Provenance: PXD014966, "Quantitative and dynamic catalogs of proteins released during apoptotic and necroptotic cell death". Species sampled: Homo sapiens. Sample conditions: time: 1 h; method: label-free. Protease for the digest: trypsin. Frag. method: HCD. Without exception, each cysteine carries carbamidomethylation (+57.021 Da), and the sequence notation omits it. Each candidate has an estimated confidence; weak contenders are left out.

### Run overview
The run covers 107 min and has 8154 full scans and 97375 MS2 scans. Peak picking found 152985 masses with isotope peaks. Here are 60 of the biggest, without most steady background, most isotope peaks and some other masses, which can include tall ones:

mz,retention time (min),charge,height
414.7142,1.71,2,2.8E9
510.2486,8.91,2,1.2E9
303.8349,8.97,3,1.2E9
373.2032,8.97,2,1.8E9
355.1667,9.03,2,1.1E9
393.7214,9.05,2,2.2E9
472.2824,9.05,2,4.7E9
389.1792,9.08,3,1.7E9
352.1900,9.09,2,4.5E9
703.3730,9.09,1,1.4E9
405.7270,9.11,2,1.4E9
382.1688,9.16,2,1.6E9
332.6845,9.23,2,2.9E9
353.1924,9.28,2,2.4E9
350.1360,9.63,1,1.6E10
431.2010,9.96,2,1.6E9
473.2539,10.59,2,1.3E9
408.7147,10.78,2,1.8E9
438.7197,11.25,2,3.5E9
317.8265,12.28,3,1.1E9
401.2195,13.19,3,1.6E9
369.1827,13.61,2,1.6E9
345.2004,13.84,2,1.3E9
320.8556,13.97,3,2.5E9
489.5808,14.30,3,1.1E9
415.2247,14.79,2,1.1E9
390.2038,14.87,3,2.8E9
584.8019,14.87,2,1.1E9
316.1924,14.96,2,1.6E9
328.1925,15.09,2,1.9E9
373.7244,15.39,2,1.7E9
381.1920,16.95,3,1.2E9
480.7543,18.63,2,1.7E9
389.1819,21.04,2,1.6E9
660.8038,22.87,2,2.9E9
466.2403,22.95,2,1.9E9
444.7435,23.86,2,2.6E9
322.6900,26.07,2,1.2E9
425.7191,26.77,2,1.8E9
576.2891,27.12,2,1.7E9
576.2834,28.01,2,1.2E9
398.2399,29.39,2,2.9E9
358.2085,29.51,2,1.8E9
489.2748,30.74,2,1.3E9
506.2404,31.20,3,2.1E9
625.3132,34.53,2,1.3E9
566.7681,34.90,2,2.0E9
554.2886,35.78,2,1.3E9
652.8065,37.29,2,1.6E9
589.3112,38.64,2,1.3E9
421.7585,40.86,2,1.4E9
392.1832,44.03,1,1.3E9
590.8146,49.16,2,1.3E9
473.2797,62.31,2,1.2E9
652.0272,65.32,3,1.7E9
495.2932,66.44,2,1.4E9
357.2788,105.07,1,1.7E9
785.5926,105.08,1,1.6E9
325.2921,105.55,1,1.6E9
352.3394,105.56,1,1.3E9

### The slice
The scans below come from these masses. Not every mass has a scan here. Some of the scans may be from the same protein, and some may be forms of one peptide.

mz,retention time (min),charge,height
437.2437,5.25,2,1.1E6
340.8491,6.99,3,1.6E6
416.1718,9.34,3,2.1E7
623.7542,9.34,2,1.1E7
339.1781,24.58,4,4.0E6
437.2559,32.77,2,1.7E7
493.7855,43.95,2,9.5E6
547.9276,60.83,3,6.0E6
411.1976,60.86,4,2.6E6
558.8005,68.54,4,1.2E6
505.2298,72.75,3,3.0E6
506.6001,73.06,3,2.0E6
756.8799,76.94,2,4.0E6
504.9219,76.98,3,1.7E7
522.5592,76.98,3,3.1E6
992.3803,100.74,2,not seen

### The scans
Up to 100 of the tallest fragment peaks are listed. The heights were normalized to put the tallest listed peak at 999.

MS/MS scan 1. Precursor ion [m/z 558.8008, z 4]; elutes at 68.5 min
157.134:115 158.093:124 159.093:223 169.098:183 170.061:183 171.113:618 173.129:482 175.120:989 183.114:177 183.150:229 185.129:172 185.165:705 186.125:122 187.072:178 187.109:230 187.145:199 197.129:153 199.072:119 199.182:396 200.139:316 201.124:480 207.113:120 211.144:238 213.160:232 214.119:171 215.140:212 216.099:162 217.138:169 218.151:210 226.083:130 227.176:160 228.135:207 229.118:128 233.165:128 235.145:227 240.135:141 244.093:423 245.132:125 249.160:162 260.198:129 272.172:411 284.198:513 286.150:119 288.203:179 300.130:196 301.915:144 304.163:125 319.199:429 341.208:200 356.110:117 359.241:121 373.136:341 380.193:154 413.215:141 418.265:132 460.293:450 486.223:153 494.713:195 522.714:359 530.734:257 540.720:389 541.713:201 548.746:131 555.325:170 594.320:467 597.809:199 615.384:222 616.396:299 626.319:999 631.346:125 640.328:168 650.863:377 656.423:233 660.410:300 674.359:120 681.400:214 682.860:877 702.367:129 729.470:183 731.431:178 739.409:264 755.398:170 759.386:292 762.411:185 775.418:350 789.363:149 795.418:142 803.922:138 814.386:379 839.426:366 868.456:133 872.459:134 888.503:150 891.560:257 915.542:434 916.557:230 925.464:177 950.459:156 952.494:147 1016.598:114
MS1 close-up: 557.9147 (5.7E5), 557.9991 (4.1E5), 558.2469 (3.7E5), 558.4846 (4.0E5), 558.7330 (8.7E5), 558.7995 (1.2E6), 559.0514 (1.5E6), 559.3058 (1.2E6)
Proposed sequence: GLLVNEEILGNQIHM[Oxidation]HVTAK
How sure: confident
Labelled peaks: 218.151 y2; 319.199 y3; 418.265 y4; 555.325 y5; 702.367 y6; 839.426 y7; 952.494 y8; 597.809 y10^2; 626.319 y11^2; 682.860 y12^2; 739.409 y13^2; 803.922 y14^2; 868.456 y15^2; 925.464 y16^2; 171.113 b2; 284.198 b3; 755.398 b7; 200.139 y2-18; 201.124 y2-17; 888.503 y8-64; 594.320 y11-64^2; 650.863 y12-64^2; 795.418 y14-17^2; 300.130 int GNQ; 373.136 int NEE; 413.215 int LGNQ; 486.223 int NEEI

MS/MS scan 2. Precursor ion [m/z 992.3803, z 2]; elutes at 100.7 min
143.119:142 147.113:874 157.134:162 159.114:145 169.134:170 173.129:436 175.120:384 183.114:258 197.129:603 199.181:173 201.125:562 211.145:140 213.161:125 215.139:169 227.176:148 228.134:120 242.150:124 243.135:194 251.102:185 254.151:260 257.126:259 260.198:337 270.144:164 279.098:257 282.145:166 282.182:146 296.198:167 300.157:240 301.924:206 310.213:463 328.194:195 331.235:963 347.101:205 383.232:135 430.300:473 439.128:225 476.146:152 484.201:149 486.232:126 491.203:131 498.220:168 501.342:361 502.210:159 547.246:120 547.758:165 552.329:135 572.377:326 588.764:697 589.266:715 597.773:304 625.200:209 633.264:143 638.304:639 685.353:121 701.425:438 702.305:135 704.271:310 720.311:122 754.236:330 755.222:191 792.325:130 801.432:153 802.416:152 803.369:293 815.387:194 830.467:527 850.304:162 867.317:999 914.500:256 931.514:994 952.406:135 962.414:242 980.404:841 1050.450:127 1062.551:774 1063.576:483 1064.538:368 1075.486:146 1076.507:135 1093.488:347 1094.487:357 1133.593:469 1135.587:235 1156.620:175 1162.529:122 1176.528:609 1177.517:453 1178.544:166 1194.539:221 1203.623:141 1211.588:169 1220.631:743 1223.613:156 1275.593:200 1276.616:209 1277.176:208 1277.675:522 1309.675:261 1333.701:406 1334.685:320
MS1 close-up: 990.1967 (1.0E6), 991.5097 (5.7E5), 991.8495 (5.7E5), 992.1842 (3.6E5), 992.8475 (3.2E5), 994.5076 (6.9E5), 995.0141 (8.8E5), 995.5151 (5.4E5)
Proposed sequence: unidentified

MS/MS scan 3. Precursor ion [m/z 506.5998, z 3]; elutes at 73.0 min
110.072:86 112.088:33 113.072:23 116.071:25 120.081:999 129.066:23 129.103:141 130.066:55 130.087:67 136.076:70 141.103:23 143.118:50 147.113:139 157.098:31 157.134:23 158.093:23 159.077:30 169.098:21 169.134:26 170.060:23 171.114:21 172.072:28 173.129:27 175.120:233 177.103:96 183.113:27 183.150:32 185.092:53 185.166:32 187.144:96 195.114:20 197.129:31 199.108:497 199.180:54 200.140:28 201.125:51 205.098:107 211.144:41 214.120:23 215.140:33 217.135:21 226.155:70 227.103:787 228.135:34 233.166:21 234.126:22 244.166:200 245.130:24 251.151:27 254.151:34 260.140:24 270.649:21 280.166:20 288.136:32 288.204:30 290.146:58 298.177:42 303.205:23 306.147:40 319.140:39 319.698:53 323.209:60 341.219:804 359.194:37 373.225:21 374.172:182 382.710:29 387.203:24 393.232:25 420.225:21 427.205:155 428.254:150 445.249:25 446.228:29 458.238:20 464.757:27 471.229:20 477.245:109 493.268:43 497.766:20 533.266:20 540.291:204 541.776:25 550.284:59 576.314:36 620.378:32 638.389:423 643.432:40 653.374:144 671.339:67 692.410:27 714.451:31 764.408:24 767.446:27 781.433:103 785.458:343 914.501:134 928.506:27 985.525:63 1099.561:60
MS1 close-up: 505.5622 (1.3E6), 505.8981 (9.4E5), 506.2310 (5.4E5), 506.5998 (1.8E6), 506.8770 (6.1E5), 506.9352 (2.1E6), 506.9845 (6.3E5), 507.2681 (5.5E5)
Proposed sequence: FGTLNGFQILHDR
How sure: confident
Labelled peaks: 175.120 y1; 290.146 y2; 427.205 y3; 540.291 y4; 270.649 y4^2; 653.374 y5; 781.433 y6; 928.506 y7; 464.757 y7^2; 985.525 y8; 493.268 y8^2; 1099.561 y9; 550.284 y9^2; 205.098 b2; 306.147 b3; 533.266 b5; 158.093 y1-17; 764.408 y6-17; 382.710 y6-17^2; 541.776 y9-17^2; 288.136 b3-18; 177.103 a2; 319.140 int NGF; 110.072 H immonium; 112.088 R-17 immonium; 120.081 F immonium

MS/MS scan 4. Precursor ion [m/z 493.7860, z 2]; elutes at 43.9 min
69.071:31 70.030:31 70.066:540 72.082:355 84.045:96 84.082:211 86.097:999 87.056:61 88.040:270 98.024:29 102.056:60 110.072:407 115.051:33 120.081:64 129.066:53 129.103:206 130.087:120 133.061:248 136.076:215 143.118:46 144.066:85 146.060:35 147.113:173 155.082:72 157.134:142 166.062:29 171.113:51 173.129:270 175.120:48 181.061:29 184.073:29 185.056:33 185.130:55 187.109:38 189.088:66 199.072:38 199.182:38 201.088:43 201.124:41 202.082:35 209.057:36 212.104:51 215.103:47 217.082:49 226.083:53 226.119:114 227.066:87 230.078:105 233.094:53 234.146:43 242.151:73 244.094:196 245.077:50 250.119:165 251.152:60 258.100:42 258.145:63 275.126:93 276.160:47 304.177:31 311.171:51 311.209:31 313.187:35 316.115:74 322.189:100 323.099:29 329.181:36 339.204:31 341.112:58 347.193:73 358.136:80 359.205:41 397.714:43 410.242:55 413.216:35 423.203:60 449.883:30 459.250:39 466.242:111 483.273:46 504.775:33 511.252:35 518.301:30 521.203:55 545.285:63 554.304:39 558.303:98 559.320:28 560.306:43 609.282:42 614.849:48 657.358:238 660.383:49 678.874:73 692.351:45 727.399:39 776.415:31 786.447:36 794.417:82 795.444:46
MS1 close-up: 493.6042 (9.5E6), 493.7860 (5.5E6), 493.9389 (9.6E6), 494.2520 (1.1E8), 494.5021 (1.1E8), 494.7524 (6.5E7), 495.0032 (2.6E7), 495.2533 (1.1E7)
Proposed sequence: SLGAVNLQGK
How sure: doubtful
Labelled peaks: 147.113 y1; 559.320 y5; 786.447 y8; 201.124 b2; 258.145 b3; 329.181 b4; 129.103 y1-18; 130.087 y1-17; 187.109 y2-17; 311.171 b4-18; 410.242 b5-18; 173.129 a2; 242.151 int LGA; 413.216 int NLQG; 72.082 V immonium; 84.045 Q-17 immonium; 84.082 K-17 immonium; 86.097 L/I immonium; 87.056 N immonium
Further peaks fit a co-eluting peptide: DQNYPGAIAIHHPNVAEK [z=4] - 244.094 b2; 347.193 y3; 358.136 b3; 521.203 b4; 560.306 y5; 657.358 y6; 794.417 y7

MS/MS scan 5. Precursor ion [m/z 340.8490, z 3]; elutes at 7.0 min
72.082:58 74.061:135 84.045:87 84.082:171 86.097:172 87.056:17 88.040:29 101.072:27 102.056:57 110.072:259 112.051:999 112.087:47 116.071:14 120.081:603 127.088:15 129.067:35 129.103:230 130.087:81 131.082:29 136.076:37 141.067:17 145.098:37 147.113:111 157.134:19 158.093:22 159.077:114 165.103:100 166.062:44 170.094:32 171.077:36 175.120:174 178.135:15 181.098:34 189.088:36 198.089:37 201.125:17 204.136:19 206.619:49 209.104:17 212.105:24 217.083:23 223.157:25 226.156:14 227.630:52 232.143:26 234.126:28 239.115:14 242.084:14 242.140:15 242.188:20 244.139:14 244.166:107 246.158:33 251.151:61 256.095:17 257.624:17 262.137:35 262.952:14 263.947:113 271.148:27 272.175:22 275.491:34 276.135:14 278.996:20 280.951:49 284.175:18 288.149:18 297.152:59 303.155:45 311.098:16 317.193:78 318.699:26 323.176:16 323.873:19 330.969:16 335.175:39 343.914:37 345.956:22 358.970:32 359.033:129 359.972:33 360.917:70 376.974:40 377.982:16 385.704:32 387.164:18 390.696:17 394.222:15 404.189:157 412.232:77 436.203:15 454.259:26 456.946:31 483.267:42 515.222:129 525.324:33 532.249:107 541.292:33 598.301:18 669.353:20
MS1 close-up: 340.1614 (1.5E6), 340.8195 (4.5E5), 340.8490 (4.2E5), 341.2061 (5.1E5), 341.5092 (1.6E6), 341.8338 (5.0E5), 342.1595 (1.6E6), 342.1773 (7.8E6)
Proposed sequence: LHTGASHAAR
How sure: fairly confident
Labelled peaks: 175.120 y1; 246.158 y2; 317.193 y3; 454.259 y4; 227.630 y4^2; 541.292 y5; 271.148 y5^2; 669.353 y7; 335.175 y7^2; 385.704 y8^2; 303.155 y9^3; 251.151 b2; 158.093 y1-17; 262.137 y5-18^2; 223.157 a2; 74.061 T immonium; 86.097 L/I immonium; 110.072 H immonium; 112.087 R-17 immonium

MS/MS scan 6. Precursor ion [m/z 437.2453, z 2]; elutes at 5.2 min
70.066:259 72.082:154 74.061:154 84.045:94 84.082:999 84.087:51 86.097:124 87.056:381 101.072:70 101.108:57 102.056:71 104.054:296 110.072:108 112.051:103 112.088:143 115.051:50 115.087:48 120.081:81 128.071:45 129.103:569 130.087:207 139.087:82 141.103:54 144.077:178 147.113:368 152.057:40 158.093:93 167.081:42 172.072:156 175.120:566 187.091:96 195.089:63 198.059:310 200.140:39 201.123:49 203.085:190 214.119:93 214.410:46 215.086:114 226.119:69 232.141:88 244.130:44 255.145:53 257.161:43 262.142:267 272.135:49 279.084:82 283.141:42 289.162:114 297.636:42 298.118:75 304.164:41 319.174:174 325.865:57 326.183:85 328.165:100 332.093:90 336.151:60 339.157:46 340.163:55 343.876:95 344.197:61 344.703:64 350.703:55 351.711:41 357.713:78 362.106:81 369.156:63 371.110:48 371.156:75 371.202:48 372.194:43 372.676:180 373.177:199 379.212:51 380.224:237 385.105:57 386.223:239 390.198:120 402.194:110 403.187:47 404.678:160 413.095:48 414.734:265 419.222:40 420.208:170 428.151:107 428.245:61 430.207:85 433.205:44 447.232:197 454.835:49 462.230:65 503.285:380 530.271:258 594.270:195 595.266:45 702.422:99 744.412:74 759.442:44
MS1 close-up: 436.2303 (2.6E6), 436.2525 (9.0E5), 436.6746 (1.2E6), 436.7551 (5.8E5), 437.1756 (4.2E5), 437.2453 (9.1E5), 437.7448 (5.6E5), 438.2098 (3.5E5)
Proposed sequence: KGANINEK
How sure: tentative
Labelled peaks: 147.113 y1; 390.198 y3; 503.285 y4; 257.161 b3; 371.202 b4; 129.103 y1-18; 130.087 y1-17; 372.194 y3-18; 373.177 y3-17; 101.108 a1; 84.045 E-18 immonium; 84.082 K-17 immonium; 86.097 L/I immonium; 87.056 N immonium; 102.056 E immonium

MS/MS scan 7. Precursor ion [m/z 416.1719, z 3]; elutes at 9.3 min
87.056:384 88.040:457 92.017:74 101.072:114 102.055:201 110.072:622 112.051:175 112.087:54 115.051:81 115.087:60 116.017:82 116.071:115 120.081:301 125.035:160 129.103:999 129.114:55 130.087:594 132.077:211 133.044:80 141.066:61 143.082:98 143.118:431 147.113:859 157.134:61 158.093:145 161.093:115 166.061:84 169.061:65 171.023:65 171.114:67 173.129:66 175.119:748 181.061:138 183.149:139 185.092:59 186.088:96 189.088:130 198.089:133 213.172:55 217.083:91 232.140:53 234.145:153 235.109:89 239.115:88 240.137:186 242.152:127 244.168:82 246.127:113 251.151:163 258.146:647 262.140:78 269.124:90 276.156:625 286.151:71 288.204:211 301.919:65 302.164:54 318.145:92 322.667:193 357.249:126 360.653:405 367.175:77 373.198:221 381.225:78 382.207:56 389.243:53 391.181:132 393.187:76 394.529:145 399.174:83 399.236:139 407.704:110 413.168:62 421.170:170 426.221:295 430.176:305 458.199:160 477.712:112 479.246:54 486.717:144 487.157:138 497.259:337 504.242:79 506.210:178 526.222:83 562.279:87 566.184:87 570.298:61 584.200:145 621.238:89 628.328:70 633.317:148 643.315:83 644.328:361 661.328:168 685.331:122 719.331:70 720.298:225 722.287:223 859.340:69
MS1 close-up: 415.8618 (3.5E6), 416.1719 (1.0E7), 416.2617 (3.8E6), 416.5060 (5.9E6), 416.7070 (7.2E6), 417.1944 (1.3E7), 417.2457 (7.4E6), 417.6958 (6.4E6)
Proposed sequence: NCIHTDDDEK
How sure: confident
Labelled peaks: 147.113 y1; 276.156 y2; 391.181 y3; 506.210 y4; 621.238 y5; 722.287 y6; 859.340 y7; 430.176 y7^2; 486.717 y8^2; 129.103 y1-18; 130.087 y1-17; 258.146 y2-18; 421.170 y7-18^2; 477.712 y8-18^2; 87.056 a1; 88.040 D immonium; 102.055 E immonium; 110.072 H immonium; 133.044 C(cam) immonium

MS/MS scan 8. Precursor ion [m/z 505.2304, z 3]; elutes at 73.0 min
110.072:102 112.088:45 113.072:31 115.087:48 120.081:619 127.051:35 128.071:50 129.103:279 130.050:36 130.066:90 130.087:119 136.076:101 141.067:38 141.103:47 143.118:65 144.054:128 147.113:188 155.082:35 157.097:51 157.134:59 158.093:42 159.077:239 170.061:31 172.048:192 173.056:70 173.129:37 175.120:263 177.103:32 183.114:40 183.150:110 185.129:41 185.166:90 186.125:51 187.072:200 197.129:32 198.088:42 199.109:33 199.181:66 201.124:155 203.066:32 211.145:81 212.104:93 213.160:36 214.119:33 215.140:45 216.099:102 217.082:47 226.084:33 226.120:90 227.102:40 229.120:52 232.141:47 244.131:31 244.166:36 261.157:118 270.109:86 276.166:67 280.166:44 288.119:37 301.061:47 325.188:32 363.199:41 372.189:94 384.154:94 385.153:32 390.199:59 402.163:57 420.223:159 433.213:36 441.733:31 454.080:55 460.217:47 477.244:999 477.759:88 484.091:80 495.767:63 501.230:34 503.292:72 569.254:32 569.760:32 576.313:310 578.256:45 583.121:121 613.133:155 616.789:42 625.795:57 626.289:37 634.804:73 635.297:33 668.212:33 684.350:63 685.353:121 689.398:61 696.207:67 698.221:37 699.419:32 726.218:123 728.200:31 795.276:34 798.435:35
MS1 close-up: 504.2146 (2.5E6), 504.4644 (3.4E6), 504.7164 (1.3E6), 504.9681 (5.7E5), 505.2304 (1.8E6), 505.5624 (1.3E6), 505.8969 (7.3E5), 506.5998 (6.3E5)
Proposed sequence: SDIDEIVLVGGSTR + an iron(III) ion in place of three protons (+52.911 Da) (site open)
How sure: fairly confident
Labelled peaks: 175.120 y1; 276.166 y2; 363.199 y3; 420.223 y4; 477.244 y5; 576.313 y6; 689.398 y7; 203.066 b2; 484.091 b4; 613.133 b5; 726.218 b6; 158.093 y1-17; 460.217 y5-17; 698.221 a6; 214.119 int VGG; 112.088 R-17 immonium

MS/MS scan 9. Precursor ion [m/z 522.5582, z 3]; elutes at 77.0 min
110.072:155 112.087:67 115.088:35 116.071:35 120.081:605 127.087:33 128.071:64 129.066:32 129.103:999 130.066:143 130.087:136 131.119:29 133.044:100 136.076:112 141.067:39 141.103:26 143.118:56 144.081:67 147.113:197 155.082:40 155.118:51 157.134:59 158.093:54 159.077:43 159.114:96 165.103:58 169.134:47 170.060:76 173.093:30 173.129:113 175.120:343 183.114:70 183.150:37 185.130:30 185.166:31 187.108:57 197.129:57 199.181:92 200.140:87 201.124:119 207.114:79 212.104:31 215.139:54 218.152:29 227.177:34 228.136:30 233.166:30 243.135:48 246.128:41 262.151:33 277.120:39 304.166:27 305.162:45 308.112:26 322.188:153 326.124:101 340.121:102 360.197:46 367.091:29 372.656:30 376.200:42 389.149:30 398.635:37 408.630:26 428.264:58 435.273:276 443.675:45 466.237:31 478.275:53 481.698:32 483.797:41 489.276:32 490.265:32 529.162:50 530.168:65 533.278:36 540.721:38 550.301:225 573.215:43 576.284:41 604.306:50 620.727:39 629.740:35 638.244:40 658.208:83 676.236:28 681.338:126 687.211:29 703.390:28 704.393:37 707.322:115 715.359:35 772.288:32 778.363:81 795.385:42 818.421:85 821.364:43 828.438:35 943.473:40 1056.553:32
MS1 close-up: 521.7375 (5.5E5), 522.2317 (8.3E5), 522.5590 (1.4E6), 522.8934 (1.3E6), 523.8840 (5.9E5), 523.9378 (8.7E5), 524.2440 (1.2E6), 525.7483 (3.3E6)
Proposed sequence: AKFEELNMDLFR with an iron(III) ion in place of three protons (+52.911 Da) (unlocalised)
How sure: fairly confident
Labelled peaks: 175.120 y1; 322.188 y2; 435.273 y3; 550.301 y4; 681.338 y5; 795.385 y6; 200.140 b2; 529.162 b4; 658.208 b5; 158.093 y1-17; 305.162 y2-17; 533.278 y4-17; 778.363 y6-17; 183.114 b2-17; 165.103 b3-18^2; 112.087 R-17 immonium; 120.081 F immonium

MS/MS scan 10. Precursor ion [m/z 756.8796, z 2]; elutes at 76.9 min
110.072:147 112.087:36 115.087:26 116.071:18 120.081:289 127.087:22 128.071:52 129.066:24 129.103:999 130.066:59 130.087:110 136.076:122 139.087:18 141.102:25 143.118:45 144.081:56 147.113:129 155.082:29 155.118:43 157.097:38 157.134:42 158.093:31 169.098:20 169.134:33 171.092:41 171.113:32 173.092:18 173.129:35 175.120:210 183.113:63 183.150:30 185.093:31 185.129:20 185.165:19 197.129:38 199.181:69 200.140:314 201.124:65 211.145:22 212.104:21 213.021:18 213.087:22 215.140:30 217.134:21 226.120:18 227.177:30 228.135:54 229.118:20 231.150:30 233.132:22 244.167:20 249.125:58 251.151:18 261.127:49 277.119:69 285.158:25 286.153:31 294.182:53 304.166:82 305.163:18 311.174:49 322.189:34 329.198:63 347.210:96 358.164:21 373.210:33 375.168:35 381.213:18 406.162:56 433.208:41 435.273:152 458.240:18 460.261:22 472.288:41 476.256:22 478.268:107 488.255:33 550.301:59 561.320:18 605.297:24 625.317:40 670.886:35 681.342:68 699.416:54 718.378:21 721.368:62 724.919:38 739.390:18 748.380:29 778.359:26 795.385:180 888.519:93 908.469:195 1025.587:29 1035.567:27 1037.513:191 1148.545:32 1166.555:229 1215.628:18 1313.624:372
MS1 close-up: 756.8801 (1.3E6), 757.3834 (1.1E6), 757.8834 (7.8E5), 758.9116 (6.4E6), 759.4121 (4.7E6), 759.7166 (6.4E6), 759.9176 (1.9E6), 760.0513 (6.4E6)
Relative to scan 9, the neutral mass is about 52.91 Da lighter. The peaks in common include that scan's b2, y1, y2, y3, y4, y5 and y6. Moved by the same mass: that scan's b4 to 476.256, b5 to 605.297.
Proposed sequence: AKFEELNMDLFR
How sure: confident
Labelled peaks: 175.120 y1; 322.189 y2; 435.273 y3; 550.301 y4; 681.342 y5; 795.385 y6; 908.469 y7; 1037.513 y8; 1166.555 y9; 1313.624 y10; 721.368 y11^2; 200.140 b2; 347.210 b3; 476.256 b4; 605.297 b5; 718.378 b6; 158.093 y1-17; 305.163 y2-17; 778.359 y6-17; 1148.545 y9-18; 183.113 b2-17; 329.198 b3-18; 458.240 b4-18; 201.124 int DL-28; 228.135 int LN; 229.118 int DL; 249.125 int FE-28; 277.119 int FE; 406.162 int FEE; 112.087 R-17 immonium; 120.081 F immonium

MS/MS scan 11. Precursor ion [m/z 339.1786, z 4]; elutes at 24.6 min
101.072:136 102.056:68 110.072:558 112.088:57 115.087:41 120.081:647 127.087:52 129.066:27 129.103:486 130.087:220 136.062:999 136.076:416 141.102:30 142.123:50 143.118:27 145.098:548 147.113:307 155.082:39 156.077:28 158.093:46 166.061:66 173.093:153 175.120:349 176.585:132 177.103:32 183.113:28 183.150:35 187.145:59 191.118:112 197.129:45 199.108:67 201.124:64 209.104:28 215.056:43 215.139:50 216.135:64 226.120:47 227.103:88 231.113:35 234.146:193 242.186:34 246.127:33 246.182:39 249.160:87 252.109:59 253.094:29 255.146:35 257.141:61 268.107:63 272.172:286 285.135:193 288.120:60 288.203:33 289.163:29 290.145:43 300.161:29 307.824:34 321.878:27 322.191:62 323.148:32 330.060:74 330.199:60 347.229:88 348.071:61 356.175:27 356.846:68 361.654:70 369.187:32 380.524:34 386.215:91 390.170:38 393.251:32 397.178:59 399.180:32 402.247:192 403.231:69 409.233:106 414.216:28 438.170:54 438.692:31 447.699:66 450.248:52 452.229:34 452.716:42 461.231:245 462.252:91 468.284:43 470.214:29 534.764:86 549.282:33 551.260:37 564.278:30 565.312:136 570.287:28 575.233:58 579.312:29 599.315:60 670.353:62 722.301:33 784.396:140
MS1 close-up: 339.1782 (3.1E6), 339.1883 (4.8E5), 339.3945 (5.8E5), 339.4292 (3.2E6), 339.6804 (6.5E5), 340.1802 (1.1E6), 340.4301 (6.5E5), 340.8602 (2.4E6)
Proposed sequence: ITAFHNAHDLSK
How sure: confident
Labelled peaks: 147.113 y1; 234.146 y2; 347.229 y3; 462.252 y4; 599.315 y5; 300.161 y5^2; 670.353 y6; 784.396 y7; 461.231 y8^2; 307.824 y8^3; 534.764 y9^2; 356.846 y9^3; 570.287 y10^2; 380.524 y10^3; 215.139 b2; 129.103 y1-18; 130.087 y1-17; 216.135 y2-18; 330.199 y3-17; 452.229 y8-18^2; 452.716 y8-17^2; 197.129 b2-18; 369.187 b7-18^2; 187.145 a2; 323.148 int HNA; 356.175 int AFH; 399.180 int FHN; 438.170 int NAHD; 470.214 int AFHN; 110.072 H immonium; 120.081 F immonium

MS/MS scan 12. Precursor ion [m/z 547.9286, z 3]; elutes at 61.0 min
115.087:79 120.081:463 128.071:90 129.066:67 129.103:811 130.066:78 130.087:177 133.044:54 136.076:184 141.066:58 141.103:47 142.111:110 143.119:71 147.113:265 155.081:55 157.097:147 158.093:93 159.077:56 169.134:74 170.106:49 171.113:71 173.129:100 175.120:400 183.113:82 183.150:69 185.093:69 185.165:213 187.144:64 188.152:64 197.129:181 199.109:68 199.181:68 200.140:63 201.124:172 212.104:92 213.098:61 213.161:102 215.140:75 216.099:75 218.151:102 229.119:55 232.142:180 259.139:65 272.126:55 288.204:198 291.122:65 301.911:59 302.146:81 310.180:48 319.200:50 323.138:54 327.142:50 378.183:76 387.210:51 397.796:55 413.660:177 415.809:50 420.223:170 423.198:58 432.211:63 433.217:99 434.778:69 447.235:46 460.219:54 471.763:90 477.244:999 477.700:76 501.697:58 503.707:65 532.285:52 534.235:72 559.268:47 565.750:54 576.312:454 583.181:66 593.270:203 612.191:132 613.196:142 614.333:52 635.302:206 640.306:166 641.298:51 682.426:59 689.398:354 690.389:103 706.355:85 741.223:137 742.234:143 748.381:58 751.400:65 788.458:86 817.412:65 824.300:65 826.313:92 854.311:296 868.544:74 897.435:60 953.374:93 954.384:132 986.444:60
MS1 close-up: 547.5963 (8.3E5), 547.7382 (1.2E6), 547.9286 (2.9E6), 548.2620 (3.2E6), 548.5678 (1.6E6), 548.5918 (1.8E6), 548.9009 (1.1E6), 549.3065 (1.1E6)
Compared with scan 8, this peptide measures about 128.09 Da heavier. Shared peaks include scan 8's y1, y4, y5, y6 and y7. Shifted by that mass: that scan's b4 to 612.191 (b5 here), b5 to 741.223 (b6 here), b6 to 854.311 (b7 here).
Proposed sequence: KSDIDEIVLVGGSTR, carrying an iron(III) ion in place of three protons (+52.911 Da) at an undetermined site
How sure: fairly confident
Labelled peaks: 175.120 y1; 420.223 y4; 477.244 y5; 576.312 y6; 689.398 y7; 788.458 y8; 612.191 b5; 741.223 b6; 854.311 b7; 953.374 b8; 158.093 y1-17; 259.139 y2-17; 460.219 y5-17; 199.109 b2-17; 826.313 a7

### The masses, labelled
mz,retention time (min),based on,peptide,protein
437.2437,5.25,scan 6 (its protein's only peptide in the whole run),KGANINEK (uncertain),"TNKS2, if the peptide is right (rests on one peptide)"
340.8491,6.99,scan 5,LHTGASHAAR,SQOR
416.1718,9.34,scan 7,NCIHTDDDEK,SQOR
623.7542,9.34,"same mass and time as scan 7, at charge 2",NCIHTDDDEK,SQOR
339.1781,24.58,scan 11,ITAFHNAHDLSK,STAG2
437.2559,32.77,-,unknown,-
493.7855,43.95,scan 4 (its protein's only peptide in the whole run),SLGAVNLQGK (only a guess),"GARIN4, if the peptide is right (rests on one peptide)"
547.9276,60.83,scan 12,KSDIDEIVLVGGSTR + an iron(III) ion in place of three protons (+52.911 Da) (site open),HSPA5
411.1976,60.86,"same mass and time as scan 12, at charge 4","KSDIDEIVLVGGSTR plus an iron(III) ion in place of three protons (+52.911 Da), site not determined",HSPA5
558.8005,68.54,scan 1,GLLVNEEILGNQIHM[Oxidation]HVTAK,EIF2B5
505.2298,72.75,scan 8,"SDIDEIVLVGGSTR, carrying an iron(III) ion in place of three protons (+52.911 Da) at an undetermined site",HSPA5
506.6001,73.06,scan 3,FGTLNGFQILHDR,USP9X (or a close relative)
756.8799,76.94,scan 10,AKFEELNMDLFR,HSPA5
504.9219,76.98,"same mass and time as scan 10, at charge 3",AKFEELNMDLFR,HSPA5
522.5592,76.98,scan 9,AKFEELNMDLFR with an iron(III) ion in place of three protons (+52.911 Da) (unlocalised),HSPA5
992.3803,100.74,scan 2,unknown,-

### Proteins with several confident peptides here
- Scans 5 and 7: 2 peptides of Sulfide:quinone oxidoreductase, mitochondrial (SQOR, Q9Y6N5). These scans cover residues 32-41 and 126-135 of its 450 residues.
- Scans 8, 9, 10 and 12: 3 peptides of Endoplasmic reticulum chaperone BiP (HSPA5, P11021). These scans cover residues 325-336 and 353-367 of its 654 residues.